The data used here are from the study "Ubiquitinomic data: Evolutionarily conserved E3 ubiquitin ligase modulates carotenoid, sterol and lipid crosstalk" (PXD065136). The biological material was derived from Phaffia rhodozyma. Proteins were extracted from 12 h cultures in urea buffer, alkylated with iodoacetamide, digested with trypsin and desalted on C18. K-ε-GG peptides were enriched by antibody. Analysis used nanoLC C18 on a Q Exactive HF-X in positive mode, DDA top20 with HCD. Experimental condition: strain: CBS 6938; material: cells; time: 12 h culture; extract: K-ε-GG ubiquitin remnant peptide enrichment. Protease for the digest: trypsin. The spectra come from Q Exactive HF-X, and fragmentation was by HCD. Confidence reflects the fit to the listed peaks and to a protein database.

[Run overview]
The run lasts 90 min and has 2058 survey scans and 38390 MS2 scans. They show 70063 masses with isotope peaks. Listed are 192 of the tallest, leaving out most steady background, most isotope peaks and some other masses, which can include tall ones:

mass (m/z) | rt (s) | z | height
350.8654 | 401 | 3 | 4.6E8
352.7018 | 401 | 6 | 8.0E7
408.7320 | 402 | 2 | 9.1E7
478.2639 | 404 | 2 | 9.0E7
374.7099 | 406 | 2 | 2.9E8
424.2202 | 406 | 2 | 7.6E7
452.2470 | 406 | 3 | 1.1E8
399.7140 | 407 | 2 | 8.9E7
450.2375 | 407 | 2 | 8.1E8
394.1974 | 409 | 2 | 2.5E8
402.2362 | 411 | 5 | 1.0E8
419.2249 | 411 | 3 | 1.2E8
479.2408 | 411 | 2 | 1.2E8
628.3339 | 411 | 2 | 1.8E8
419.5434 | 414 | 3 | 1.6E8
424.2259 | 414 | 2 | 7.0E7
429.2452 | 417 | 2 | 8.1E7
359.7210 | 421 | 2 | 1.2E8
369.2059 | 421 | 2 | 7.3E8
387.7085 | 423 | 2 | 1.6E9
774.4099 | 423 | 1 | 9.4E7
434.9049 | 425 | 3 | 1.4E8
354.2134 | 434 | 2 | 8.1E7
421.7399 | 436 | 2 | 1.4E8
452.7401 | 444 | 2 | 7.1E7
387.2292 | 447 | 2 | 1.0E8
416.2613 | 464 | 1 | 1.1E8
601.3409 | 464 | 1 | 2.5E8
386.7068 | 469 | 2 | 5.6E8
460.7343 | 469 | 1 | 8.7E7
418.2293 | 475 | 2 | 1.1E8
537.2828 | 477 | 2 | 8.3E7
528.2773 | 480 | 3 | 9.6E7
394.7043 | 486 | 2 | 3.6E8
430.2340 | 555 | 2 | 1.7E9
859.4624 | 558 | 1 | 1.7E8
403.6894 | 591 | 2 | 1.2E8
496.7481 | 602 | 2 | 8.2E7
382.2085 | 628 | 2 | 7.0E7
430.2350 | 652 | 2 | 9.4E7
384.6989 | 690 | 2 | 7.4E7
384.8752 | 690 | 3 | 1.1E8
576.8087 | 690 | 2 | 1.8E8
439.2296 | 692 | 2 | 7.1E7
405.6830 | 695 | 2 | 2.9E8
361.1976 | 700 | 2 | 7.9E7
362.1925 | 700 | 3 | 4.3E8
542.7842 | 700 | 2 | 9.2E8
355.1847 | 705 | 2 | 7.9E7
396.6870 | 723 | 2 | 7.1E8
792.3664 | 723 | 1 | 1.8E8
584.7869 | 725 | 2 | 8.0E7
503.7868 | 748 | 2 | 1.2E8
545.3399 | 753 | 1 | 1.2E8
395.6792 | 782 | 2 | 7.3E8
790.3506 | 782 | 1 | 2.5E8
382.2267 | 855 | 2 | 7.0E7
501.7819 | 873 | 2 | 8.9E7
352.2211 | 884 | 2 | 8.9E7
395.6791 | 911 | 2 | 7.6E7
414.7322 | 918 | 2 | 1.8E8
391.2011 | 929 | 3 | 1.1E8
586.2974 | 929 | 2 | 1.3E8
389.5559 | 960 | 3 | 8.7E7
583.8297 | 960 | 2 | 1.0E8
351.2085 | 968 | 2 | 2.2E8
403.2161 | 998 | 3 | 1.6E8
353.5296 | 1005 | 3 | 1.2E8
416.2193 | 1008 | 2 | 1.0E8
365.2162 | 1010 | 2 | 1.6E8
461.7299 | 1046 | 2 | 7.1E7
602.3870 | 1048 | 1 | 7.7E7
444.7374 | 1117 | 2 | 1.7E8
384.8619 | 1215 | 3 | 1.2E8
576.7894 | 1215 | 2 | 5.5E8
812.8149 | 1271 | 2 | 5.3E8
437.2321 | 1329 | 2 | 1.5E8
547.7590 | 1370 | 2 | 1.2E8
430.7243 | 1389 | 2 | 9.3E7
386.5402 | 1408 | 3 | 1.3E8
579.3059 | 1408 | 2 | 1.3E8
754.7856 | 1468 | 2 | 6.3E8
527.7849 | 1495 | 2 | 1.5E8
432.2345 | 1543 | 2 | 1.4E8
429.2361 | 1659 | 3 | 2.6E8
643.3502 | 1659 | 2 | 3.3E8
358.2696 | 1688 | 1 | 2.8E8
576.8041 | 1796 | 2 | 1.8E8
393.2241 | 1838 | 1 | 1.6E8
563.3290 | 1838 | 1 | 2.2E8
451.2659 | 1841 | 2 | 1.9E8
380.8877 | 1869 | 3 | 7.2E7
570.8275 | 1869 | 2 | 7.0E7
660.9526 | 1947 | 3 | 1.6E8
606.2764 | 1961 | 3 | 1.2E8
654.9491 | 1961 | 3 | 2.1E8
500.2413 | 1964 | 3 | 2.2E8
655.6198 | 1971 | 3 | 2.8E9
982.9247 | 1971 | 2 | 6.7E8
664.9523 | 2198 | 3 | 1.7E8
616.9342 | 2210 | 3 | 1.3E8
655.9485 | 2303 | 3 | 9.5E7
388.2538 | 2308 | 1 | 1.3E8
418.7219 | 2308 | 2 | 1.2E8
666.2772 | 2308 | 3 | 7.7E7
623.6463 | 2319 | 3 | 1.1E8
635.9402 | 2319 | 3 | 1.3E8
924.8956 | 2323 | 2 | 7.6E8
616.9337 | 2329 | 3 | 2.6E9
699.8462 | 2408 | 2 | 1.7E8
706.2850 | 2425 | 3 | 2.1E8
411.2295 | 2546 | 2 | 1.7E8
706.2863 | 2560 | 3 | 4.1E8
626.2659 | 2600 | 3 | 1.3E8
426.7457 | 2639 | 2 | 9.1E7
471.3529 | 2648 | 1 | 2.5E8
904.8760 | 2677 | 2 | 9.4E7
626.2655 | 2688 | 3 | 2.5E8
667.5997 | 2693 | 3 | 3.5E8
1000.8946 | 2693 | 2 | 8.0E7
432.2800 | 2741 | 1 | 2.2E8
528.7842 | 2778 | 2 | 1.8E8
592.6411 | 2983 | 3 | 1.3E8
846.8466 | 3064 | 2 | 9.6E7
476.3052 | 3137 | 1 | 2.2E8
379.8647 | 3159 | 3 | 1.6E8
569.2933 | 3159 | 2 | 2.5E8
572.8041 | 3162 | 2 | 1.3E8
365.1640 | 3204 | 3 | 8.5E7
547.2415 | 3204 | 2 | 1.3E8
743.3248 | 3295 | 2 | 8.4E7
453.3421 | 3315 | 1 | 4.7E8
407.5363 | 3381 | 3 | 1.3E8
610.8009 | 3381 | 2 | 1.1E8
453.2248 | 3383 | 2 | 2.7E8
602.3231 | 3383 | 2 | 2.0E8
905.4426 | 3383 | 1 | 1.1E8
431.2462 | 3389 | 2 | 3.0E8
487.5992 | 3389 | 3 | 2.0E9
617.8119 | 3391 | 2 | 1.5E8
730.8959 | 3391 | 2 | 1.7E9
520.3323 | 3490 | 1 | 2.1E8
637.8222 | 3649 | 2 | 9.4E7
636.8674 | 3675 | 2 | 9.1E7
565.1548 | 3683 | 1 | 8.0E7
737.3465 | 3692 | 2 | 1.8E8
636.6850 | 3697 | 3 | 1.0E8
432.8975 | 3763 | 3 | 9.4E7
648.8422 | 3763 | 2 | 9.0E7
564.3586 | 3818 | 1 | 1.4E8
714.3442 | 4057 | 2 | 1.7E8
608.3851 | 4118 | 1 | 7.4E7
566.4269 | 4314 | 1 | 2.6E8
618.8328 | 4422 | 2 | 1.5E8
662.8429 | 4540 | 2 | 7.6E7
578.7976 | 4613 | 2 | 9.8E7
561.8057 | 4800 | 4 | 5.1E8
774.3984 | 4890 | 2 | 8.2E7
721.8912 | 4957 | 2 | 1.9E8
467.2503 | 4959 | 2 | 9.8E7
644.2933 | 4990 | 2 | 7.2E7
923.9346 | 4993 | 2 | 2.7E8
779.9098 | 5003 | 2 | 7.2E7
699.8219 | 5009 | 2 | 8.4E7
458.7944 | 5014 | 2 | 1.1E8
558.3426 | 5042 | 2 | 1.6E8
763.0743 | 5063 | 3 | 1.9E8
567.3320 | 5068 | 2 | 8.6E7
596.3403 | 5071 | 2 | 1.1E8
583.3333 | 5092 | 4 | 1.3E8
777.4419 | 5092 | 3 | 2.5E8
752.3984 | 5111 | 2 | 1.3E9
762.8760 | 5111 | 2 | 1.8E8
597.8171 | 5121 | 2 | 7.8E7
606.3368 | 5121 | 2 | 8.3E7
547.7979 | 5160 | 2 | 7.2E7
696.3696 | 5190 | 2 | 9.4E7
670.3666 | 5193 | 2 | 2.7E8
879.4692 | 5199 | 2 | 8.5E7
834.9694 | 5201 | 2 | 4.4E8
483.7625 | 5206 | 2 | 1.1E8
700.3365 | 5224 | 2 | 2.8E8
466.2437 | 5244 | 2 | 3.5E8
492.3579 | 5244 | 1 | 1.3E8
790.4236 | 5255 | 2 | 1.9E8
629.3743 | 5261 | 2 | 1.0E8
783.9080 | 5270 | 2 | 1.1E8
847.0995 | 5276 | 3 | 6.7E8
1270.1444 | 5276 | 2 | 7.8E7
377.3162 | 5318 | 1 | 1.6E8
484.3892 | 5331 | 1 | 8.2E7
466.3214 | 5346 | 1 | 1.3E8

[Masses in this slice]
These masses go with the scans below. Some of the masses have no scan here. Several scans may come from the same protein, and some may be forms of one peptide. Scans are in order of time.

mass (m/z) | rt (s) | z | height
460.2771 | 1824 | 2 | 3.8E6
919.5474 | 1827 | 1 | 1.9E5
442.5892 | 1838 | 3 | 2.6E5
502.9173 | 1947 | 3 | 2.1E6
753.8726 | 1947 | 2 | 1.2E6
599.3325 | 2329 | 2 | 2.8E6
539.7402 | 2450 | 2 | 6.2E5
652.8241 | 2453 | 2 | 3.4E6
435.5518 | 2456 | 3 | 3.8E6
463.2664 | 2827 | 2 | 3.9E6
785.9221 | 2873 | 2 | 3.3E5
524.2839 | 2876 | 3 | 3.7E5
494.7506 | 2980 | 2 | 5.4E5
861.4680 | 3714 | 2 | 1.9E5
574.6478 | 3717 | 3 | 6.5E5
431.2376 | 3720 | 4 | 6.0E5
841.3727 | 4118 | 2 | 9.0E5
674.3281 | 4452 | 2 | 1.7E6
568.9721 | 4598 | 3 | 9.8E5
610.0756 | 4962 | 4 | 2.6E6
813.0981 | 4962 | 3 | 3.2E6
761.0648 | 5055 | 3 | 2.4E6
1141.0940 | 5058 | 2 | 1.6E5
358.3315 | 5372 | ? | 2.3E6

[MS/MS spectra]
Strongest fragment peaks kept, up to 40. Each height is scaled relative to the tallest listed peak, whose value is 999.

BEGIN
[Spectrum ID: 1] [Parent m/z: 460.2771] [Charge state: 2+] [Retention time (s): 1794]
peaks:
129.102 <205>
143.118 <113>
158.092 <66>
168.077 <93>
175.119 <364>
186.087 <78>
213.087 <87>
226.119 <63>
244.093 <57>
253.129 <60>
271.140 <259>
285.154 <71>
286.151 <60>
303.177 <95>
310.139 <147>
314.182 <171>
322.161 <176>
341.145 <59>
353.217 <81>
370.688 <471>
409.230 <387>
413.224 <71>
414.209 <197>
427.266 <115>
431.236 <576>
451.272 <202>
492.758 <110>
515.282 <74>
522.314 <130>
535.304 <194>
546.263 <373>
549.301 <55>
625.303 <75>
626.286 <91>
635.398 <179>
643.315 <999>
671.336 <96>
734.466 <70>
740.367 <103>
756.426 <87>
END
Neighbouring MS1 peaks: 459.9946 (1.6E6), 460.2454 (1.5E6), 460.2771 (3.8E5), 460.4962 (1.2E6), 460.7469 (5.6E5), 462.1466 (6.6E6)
Ion assignments:
m/z 158.092: a2
m/z 168.077: b2-H2O
m/z 175.119: y1
m/z 186.087: b2
m/z 285.154: b3
m/z 409.230: y3
m/z 451.272: p-H2O++
m/z 522.314: y4
m/z 635.398: y5
m/z 734.466: y6
Possible sequences:
- QGVLLPHR [near certain, 99%]

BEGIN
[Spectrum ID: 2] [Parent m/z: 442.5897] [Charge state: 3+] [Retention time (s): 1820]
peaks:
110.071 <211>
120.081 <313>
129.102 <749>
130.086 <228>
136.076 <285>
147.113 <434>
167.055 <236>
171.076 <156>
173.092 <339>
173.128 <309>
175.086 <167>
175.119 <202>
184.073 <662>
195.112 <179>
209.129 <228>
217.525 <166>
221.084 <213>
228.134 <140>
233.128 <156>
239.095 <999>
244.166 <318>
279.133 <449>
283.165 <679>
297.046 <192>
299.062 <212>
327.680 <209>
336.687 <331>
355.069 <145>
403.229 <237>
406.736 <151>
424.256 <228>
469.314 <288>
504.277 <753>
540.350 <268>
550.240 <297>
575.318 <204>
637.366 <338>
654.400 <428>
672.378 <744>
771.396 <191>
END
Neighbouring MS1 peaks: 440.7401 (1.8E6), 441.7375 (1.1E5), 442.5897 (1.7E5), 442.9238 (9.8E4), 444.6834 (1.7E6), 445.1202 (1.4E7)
Ion assignments:
m/z 129.102: y1-H2O
m/z 130.086: y1-NH3
m/z 147.113: y1
m/z 327.680: y7-H2O++
m/z 336.687: y7++
m/z 403.229: y4
m/z 469.314: b4
m/z 504.277: y5
m/z 540.350: b5
m/z 575.318: y6
m/z 637.366: b6-NH3
Possible sequences:
- KLNIANPATGAQK [near certain, 99%]

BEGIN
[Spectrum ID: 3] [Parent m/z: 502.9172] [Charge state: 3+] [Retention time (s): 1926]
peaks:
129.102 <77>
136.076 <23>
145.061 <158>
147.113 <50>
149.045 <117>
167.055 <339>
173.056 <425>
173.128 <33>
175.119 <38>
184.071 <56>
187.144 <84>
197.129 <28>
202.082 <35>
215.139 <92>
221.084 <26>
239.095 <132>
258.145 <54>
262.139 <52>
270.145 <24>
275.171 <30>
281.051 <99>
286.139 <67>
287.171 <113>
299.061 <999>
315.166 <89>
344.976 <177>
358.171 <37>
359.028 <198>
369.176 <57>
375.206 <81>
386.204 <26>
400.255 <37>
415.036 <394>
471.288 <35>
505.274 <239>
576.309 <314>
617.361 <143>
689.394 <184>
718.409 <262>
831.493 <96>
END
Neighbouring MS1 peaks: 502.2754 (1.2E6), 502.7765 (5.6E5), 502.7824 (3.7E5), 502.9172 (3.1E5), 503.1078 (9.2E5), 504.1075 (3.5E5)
Ion assignments:
m/z 129.102: y1-H2O
m/z 147.113: y1
m/z 187.144: a2
m/z 197.129: b2-H2O
m/z 215.139: b2
m/z 375.206: y3
Possible sequences:
- ITGGNDK[GG]QGFPMK [very likely, 90%]

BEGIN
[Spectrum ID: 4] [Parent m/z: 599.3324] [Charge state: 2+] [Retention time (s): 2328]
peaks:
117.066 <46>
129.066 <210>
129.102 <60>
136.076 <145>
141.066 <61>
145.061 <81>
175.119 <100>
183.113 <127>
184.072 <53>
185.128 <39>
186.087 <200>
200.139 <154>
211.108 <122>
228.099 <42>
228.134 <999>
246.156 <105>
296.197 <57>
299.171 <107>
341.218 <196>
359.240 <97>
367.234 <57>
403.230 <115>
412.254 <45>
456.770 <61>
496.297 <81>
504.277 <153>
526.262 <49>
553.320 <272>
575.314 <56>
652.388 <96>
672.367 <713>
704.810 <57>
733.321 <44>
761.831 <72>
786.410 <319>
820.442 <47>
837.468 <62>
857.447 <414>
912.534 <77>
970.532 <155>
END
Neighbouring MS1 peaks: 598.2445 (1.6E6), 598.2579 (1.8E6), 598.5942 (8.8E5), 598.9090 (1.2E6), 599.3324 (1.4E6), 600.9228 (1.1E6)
Compared with scan 2, this peptide measures about 128.10 Da lighter. Shared peaks include scan 2's y4, y5 and y6. Shifted by that mass: that scan's b4 to 341.218 (b3 here), b5 to 412.254 (b4 here).
Ion assignments:
m/z 129.066: GA internal
m/z 129.102: y1-H2O
m/z 185.128: IA internal
m/z 186.087: AN internal
m/z 200.139: a2
m/z 211.108: b2-NH3
m/z 228.134: b2
m/z 299.171: NIA internal
m/z 341.218: b3
m/z 403.230: y4
m/z 412.254: b4
m/z 504.277: y5
m/z 526.262: PATGAQ internal
m/z 575.314: y6
m/z 672.367: y7
m/z 786.410: y8
m/z 857.447: y9
m/z 970.532: y10
Possible sequences:
- LNIANPATGAQK [near certain, 99%]

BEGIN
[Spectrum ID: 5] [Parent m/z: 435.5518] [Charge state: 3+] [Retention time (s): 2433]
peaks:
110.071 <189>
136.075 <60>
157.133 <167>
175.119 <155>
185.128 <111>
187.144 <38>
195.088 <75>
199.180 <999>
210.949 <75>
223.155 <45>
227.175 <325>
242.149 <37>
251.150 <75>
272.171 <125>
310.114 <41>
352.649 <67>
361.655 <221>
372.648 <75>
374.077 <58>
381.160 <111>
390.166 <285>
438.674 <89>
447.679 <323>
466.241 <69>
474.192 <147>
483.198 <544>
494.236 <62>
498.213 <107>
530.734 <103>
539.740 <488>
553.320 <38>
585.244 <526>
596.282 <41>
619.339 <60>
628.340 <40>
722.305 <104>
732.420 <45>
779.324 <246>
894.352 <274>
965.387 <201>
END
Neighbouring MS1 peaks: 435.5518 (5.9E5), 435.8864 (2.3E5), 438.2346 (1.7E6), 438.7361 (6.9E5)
Ion assignments:
m/z 110.071: imm H
m/z 136.075: imm Y
m/z 157.133: LA-CO internal
m/z 175.119: y1
m/z 185.128: LA internal
m/z 195.088: GH internal
m/z 199.180: a2
m/z 227.175: b2
m/z 310.114: DGH internal
m/z 352.649: y5-H2O++
m/z 361.655: y5++
m/z 381.160: y6-H2O++
m/z 390.166: y6++
m/z 438.674: y7-H2O++
m/z 447.679: y7++
m/z 474.192: y8-H2O++
m/z 483.198: y8++
m/z 498.213: y3
m/z 530.734: y9-H2O++
m/z 539.740: y9++
m/z 585.244: y4
m/z 596.282: y10++
m/z 722.305: y5
m/z 779.324: y6
m/z 894.352: y7
m/z 965.387: y8
Possible sequences:
- LLLADGHSC[Carbamidomethyl]YR [near certain, 99%]

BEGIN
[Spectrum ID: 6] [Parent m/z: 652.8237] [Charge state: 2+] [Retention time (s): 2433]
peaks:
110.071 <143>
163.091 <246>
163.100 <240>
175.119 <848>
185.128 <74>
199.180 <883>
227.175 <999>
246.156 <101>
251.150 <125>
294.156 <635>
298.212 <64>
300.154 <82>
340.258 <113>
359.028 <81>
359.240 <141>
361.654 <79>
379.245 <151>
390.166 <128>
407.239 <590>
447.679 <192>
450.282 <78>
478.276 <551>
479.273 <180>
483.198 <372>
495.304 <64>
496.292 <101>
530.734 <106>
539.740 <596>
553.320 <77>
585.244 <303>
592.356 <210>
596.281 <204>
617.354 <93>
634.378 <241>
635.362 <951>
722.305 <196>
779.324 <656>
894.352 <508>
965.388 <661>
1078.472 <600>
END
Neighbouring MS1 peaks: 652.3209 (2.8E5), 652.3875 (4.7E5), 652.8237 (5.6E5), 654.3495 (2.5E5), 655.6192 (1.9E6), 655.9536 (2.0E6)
The same neutral mass as scan 5, at another charge and at about the same time. The peaks in common include that scan's y6, y6++, y7, y7++, y8, y8++, y9++ and y10++.
Ion assignments:
m/z 110.071: imm H
m/z 175.119: y1
m/z 185.128: LA internal
m/z 199.180: a2
m/z 227.175: b2
m/z 298.212: LLA internal
m/z 300.154: LAD internal
m/z 340.258: b3
m/z 361.654: y5++
m/z 390.166: y6++
m/z 447.679: y7++
m/z 483.198: y8++
m/z 530.734: y9-H2O++
m/z 539.740: y9++
m/z 585.244: y4
m/z 596.281: y10++
m/z 722.305: y5
m/z 779.324: y6
m/z 894.352: y7
m/z 965.388: y8
m/z 1078.472: y9
Possible sequences:
- LLLADGHSC[Carbamidomethyl]YR [near certain, 99%]

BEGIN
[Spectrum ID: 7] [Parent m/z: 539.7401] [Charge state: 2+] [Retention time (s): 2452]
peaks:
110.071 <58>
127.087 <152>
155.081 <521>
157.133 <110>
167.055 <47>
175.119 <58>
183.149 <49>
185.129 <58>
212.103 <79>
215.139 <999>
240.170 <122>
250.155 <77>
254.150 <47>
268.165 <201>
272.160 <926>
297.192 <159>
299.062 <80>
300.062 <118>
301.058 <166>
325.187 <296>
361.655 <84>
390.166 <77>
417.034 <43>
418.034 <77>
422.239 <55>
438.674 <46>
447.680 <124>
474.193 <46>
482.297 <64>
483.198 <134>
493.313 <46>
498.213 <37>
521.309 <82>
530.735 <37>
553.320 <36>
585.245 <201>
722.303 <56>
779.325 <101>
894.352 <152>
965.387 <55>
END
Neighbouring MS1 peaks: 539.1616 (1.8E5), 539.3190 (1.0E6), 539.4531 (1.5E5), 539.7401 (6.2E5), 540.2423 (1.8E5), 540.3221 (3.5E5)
Compared with scan 6, this peptide measures about 226.17 Da lighter. Shared peaks include that scan's y5, y5++, y6, y6++, y7, y7++, y8 and y8++.
Ion assignments:
m/z 110.071: imm H
m/z 157.133: a2
m/z 175.119: y1
m/z 185.129: b2
m/z 272.160: a3
m/z 361.655: y5++
m/z 390.166: y6++
m/z 438.674: y7-H2O++
m/z 447.680: y7++
m/z 474.193: y8-H2O++
m/z 483.198: y8++
m/z 498.213: y3
m/z 530.735: p-H2O++
m/z 585.245: y4
m/z 722.303: y5
m/z 779.325: y6
m/z 894.352: y7
m/z 965.387: y8
Possible sequences:
- LADGHSC[Carbamidomethyl]YR [near certain, 99%]

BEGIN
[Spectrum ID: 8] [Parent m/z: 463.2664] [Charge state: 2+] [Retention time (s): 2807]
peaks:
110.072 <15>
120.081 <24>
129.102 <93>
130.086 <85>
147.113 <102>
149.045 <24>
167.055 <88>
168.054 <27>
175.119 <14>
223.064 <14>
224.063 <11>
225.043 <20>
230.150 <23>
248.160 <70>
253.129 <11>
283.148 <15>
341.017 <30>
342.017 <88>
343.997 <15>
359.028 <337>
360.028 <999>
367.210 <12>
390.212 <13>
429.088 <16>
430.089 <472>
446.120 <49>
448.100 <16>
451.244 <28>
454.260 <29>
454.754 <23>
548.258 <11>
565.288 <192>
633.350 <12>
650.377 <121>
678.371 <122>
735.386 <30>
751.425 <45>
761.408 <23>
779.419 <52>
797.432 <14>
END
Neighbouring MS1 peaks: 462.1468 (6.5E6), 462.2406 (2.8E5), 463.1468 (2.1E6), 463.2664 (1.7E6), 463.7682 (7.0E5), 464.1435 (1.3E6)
Ion assignments:
m/z 120.081: imm F
m/z 129.102: y1-H2O
m/z 130.086: y1-NH3
m/z 147.113: y1
m/z 230.150: y2-H2O
m/z 248.160: y2
m/z 283.148: b4++
m/z 390.212: b6++
m/z 451.244: b3
m/z 454.260: p-H2O++
m/z 454.754: p-NH3++
m/z 548.258: b4-NH3
m/z 565.288: b4
m/z 650.377: a5
m/z 678.371: b5
m/z 751.425: a6
m/z 761.408: b6-H2O
m/z 779.419: b6
Possible sequences:
- RFFNLTK [near certain, 98%]

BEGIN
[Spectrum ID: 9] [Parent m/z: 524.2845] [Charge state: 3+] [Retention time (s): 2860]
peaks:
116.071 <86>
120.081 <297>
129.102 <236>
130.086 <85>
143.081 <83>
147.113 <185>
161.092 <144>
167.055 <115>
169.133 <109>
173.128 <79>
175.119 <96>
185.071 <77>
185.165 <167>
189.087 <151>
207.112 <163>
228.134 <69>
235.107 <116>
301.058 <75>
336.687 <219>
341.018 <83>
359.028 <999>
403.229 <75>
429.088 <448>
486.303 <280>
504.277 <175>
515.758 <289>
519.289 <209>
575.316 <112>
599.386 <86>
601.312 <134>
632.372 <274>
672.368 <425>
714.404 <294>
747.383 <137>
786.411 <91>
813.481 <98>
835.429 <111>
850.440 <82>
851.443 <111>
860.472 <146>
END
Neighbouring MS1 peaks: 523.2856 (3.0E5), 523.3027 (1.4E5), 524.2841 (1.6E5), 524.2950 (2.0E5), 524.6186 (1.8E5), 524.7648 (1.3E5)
Relative to scan 2, the neutral mass is about 245.08 Da heavier. Recurring here: that scan's y1, y4, y5, y6 and y7++. Moved by the same mass: that scan's b4 to 714.404 (b5 here).
Ion assignments:
m/z 129.102: y1-H2O
m/z 130.086: y1-NH3
m/z 147.113: y1
m/z 336.687: y7++
m/z 403.229: y4
m/z 504.277: y5
m/z 575.316: y6
m/z 601.312: b4
m/z 672.368: y7
m/z 714.404: b5
m/z 786.411: y8
Possible sequences:
- MK[GG]LNIANPATGAQK [near certain, 99%]

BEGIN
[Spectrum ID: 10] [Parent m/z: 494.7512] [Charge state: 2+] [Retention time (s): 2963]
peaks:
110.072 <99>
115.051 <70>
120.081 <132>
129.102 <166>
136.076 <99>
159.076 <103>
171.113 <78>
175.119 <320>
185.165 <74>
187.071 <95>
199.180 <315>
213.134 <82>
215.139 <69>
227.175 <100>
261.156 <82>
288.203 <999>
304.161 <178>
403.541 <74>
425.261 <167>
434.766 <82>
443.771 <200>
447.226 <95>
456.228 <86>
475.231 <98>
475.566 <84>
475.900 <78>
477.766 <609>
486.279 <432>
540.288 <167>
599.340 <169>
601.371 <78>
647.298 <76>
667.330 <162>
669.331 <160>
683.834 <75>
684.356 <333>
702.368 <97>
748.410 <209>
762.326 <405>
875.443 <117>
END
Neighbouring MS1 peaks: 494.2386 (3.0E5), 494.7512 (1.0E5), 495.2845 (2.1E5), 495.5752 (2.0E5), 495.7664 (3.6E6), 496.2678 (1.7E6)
Ion assignments:
m/z 175.119: y1
m/z 199.180: a2
m/z 227.175: b2
m/z 304.161: y2
m/z 647.298: y5
m/z 667.330: b6-H2O
m/z 762.326: y6
Possible sequences:
- LLDIDDER [near certain, 98%]

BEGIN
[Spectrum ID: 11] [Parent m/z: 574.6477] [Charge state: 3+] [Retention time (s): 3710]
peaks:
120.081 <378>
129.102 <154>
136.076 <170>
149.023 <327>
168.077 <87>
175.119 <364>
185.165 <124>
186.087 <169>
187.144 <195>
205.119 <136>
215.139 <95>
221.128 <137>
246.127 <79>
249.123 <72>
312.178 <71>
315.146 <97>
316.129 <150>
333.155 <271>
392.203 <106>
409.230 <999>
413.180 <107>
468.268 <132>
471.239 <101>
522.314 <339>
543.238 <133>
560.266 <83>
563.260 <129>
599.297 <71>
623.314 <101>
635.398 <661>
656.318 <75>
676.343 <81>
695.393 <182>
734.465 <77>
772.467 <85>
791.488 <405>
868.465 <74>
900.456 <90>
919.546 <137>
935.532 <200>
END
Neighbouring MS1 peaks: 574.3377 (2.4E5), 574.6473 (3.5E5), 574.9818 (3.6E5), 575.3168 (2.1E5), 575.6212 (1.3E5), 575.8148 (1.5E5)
Against scan 1, the neutral mass is about 802.38 Da heavier. Shared peaks include that scan's b2, y1, y3, y4, y5 and y6.
Ion assignments:
m/z 120.081: imm F
m/z 168.077: b2-H2O
m/z 175.119: y1
m/z 186.087: b2
m/z 205.119: y3++
m/z 312.178: y2
m/z 315.146: b3-H2O
m/z 316.129: b3-NH3
m/z 333.155: b3
m/z 392.203: y3-NH3
m/z 409.230: y3
m/z 413.180: b4-NH3
m/z 471.239: PMK[GG] internal
m/z 522.314: y4
m/z 543.238: b5-H2O
m/z 599.297: PMK[GG]Q internal
m/z 635.398: y5
m/z 656.318: PMK[GG]QG internal
m/z 695.393: y11++
m/z 734.465: y6
m/z 791.488: y7
m/z 919.546: y8
Possible sequences:
- QGFPMK[GG]QGVLLPHR [near certain, 99%]

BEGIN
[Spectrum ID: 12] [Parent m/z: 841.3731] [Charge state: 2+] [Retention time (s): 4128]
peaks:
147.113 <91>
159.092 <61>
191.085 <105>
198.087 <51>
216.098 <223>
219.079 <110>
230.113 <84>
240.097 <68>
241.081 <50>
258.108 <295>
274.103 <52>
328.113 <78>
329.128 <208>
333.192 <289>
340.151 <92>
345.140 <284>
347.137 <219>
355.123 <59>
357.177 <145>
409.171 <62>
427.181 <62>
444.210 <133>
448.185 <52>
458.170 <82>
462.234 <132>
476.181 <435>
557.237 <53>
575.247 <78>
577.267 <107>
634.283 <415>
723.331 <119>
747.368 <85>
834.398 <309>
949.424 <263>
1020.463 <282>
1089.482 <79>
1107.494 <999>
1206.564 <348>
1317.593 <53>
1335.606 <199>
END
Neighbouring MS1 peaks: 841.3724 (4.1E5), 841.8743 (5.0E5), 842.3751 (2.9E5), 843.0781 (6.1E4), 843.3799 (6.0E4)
Ion assignments:
m/z 147.113: y1
m/z 159.092: imm W
m/z 191.085: a2
m/z 198.087: SQ-H2O internal
m/z 216.098: SQ internal
m/z 219.079: b2
m/z 230.113: QE-CO internal
m/z 240.097: QE-H2O internal
m/z 258.108: QE internal
m/z 274.103: SAD internal
m/z 329.128: b3-H2O
m/z 333.192: y2
m/z 345.140: SQE internal
m/z 347.137: b3
m/z 357.177: QEV internal
m/z 444.210: SQEV internal
m/z 448.185: a4
m/z 458.170: b4-H2O
m/z 462.234: y3
m/z 476.181: b4
m/z 557.237: b5-H2O
m/z 575.247: b5
m/z 577.267: y4
m/z 634.283: y5
m/z 723.331: y13-H2O++
m/z 747.368: y6
m/z 834.398: y7
m/z 949.424: y8
m/z 1020.463: y9
m/z 1089.482: y10-H2O
m/z 1107.494: y10
m/z 1206.564: y11
m/z 1317.593: y12-H2O
m/z 1335.606: y12
Possible sequences:
- MSQEVSADSIGDEWK [near certain, 99%]

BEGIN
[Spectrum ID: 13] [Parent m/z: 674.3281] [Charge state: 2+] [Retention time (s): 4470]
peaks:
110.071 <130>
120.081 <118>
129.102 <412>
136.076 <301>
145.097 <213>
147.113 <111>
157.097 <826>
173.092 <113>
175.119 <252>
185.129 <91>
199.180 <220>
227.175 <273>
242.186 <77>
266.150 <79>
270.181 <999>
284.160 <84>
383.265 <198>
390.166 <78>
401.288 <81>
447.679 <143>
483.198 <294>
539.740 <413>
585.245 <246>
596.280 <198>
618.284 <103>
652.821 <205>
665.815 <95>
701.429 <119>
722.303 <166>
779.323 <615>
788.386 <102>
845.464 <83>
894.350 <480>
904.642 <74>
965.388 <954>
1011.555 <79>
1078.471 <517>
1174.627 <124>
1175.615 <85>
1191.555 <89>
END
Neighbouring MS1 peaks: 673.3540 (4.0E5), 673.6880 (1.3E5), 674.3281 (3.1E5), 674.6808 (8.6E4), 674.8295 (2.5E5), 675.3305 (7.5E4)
Compared with scan 5, the neutral mass is about 43.01 Da heavier. Shared peaks include scan 5's y6, y6++, y7, y7++, y8, y8++, y9++ and y10++. Shifted by that mass: scan 5's b2 to 270.181.
Ion assignments:
m/z 110.071: imm H
m/z 129.102: a1
m/z 136.076: imm Y
m/z 157.097: b1
m/z 175.119: y1
m/z 185.129: LA internal
m/z 199.180: LL-CO internal
m/z 227.175: LL internal
m/z 242.186: a2
m/z 270.181: b2
m/z 383.265: b3
m/z 390.166: y6++
m/z 447.679: y7++
m/z 483.198: y8++
m/z 539.740: y9++
m/z 585.245: y4
m/z 596.280: y10++
m/z 665.815: p-NH3++
m/z 722.303: y5
m/z 779.323: y6
m/z 894.350: y7
m/z 965.388: y8
m/z 1078.471: y9
m/z 1191.555: y10
Possible sequences:
- [Carbamyl]-LLLADGHSC[Carbamidomethyl]YR [very likely, 85%]
- another sequence or form [long shot, 15%]

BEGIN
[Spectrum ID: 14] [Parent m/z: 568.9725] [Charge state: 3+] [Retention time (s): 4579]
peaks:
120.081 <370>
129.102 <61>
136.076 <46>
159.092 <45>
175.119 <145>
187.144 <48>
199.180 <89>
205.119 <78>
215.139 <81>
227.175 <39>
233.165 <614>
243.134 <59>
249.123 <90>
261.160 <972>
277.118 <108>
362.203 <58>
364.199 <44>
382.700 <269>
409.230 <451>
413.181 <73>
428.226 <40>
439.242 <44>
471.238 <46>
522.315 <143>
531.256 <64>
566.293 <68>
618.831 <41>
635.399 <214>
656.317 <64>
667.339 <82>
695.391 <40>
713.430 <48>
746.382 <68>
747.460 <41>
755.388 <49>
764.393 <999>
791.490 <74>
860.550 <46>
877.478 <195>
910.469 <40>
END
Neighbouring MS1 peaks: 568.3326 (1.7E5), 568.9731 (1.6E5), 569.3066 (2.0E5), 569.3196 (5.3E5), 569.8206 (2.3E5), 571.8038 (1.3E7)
Relative to scan 11, the neutral mass is about 17.03 Da lighter. The peaks in common include scan 11's y1, y3, y3++, y4, y5, y7 and y11++.
Ion assignments:
m/z 120.081: imm F
m/z 175.119: y1
m/z 205.119: y3++
m/z 409.230: y3
m/z 413.181: b4
m/z 428.226: K[GG]QG internal
m/z 471.238: PMK[GG] internal
m/z 522.315: y4
m/z 635.399: y5
m/z 656.317: PMK[GG]QG internal
m/z 695.391: y11++
m/z 755.388: PMK[GG]QGV internal
m/z 791.490: y7
Possible sequences:
- [Gln->pyro-Glu]-QGFPMK[GG]QGVLLPHR [near certain, 99%]
Apparently also in the isolation window: IFIPTGFQSK, charge 2, m/z 569.32; its peaks: b2 261.160, y3 362.203, y5 566.293, y6 667.339, y7 764.393, y8 877.478

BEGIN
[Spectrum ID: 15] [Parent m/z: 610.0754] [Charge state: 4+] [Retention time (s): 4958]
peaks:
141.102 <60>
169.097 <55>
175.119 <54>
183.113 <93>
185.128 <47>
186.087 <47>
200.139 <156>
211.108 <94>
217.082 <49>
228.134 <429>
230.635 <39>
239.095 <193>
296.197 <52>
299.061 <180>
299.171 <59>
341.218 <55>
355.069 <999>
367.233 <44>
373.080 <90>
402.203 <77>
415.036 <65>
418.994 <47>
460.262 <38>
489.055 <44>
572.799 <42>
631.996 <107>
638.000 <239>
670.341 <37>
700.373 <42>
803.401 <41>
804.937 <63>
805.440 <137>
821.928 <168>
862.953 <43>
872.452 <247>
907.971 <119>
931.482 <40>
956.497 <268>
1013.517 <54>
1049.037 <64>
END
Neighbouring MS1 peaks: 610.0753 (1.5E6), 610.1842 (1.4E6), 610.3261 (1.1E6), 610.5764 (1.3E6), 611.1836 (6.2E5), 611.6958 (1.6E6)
Ion assignments:
m/z 141.102: PA-CO internal
m/z 169.097: PA internal
m/z 175.119: y1
m/z 185.128: IA internal
m/z 186.087: AN internal
m/z 200.139: a2
m/z 211.108: b2-NH3
m/z 228.134: b2
m/z 230.635: y3++
m/z 299.171: NIA internal
m/z 341.218: b3
m/z 402.203: y6++
m/z 460.262: y3
m/z 572.799: y9++
m/z 638.000: y16+++
m/z 803.401: y6
m/z 821.928: y13++
m/z 872.452: y14++
m/z 907.971: y15++
m/z 956.497: y16++
m/z 1013.517: y17++
m/z 1049.037: y18++
Possible sequences:
- LNIANPATGAQK[GG]LLDIDDERR [near certain, 99%]

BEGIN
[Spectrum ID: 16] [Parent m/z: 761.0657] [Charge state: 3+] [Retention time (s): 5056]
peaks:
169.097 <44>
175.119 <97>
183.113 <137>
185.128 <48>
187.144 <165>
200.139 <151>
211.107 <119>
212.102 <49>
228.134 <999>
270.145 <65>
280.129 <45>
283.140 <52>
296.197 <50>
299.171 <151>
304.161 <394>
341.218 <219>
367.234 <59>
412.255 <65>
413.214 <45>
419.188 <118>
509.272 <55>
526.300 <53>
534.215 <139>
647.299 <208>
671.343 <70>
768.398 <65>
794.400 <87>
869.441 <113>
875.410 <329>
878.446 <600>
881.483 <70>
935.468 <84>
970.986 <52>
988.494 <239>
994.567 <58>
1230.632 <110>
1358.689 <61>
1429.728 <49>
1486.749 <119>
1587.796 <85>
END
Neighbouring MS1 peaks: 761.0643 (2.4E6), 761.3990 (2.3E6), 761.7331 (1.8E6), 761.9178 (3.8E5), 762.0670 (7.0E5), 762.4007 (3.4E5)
Compared with scan 15, this peptide measures about 156.10 Da lighter. The peaks in common include scan 15's b2, b3 and y1. Moved by the same mass, divided by the ion's charge: scan 15's y3 to 304.161 (y2 here), y6 to 647.299 (y5 here), y14++ to 794.400 (y13++ here), y16++ to 878.446 (y15++ here), y17++ to 935.468 (y16++ here).
Ion assignments:
m/z 169.097: PA internal
m/z 175.119: y1
m/z 185.128: IA internal
m/z 200.139: a2
m/z 211.107: b2-NH3
m/z 212.102: NP internal
m/z 228.134: b2
m/z 270.145: PAT internal
m/z 283.140: ANP internal
m/z 299.171: NIA internal
m/z 304.161: y2
m/z 341.218: b3
m/z 412.255: b4
m/z 413.214: NIAN internal
m/z 419.188: y3
m/z 509.272: b5-NH3
m/z 526.300: b5
m/z 534.215: y4
m/z 647.299: y5
m/z 794.400: y13++
m/z 869.441: y15-H2O++
m/z 875.410: y7
m/z 878.446: y15++
m/z 935.468: y16++
m/z 970.986: y17++
m/z 988.494: y8
m/z 1230.632: y9
m/z 1358.689: y10
m/z 1429.728: y11
m/z 1486.749: y12
m/z 1587.796: y13
Possible sequences:
- LNIANPATGAQK[GG]LLDIDDER [near certain, 99%]

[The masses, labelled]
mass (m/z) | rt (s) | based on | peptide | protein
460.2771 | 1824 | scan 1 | QGVLLPHR | 40S ribosomal protein S6 (A0A0F7SYU1)
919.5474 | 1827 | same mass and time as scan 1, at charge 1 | QGVLLPHR | 40S ribosomal protein S6 (A0A0F7SYU1)
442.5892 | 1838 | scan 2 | KLNIANPATGAQK | 40S ribosomal protein S6 (A0A0F7SYU1)
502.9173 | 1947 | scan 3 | ITGGNDK[GG]QGFPMK | 40S ribosomal protein S6 (A0A0F7SYU1)
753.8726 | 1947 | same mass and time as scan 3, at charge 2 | ITGGNDK[GG]QGFPMK | 40S ribosomal protein S6 (A0A0F7SYU1)
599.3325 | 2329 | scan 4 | LNIANPATGAQK | 40S ribosomal protein S6 (A0A0F7SYU1)
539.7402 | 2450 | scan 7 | LADGHSC[Carbamidomethyl]YR | 40S ribosomal protein S6 (A0A0F7SYU1)
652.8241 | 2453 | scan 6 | LLLADGHSC[Carbamidomethyl]YR | 40S ribosomal protein S6 (A0A0F7SYU1)
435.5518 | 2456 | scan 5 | LLLADGHSC[Carbamidomethyl]YR | 40S ribosomal protein S6 (A0A0F7SYU1)
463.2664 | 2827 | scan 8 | RFFNLTK | 40S ribosomal protein S6 (A0A0F7SYU1)
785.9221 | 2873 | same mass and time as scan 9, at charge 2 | MK[GG]LNIANPATGAQK | 40S ribosomal protein S6 (A0A0F7SYU1)
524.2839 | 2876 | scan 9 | MK[GG]LNIANPATGAQK | 40S ribosomal protein S6 (A0A0F7SYU1)
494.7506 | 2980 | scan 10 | LLDIDDER | 40S ribosomal protein S6 (A0A0F7SYU1)
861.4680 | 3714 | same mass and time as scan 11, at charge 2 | QGFPMK[GG]QGVLLPHR | 40S ribosomal protein S6 (A0A0F7SYU1)
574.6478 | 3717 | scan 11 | QGFPMK[GG]QGVLLPHR | 40S ribosomal protein S6 (A0A0F7SYU1)
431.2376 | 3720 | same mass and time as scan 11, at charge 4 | QGFPMK[GG]QGVLLPHR | 40S ribosomal protein S6 (A0A0F7SYU1)
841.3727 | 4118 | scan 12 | MSQEVSADSIGDEWK | 40S ribosomal protein S6 (A0A0F7SYU1)
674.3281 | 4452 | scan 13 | [Carbamyl]-LLLADGHSC[Carbamidomethyl]YR | 40S ribosomal protein S6 (A0A0F7SYU1)
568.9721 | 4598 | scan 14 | [Gln->pyro-Glu]-QGFPMK[GG]QGVLLPHR | 40S ribosomal protein S6 (A0A0F7SYU1)
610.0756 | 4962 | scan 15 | LNIANPATGAQK[GG]LLDIDDERR | 40S ribosomal protein S6 (A0A0F7SYU1)
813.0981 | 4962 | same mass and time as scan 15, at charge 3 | LNIANPATGAQK[GG]LLDIDDERR | 40S ribosomal protein S6 (A0A0F7SYU1)
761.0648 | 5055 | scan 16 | LNIANPATGAQK[GG]LLDIDDER | 40S ribosomal protein S6 (A0A0F7SYU1)
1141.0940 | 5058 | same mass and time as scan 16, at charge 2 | LNIANPATGAQK[GG]LLDIDDER | 40S ribosomal protein S6 (A0A0F7SYU1)
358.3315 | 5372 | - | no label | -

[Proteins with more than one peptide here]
- Scans 1, 2, 3, 4, 5, 6, 7, 8, 9, 10, 11, 12, 13, 14, 15 and 16: 13 peptides of 40S ribosomal protein S6 (A0A0F7SYU1, Phaffia rhodozyma). These scans cover residues 1-23, 32-46, 52-72, 75-85 and 143-149 of its 243 residues.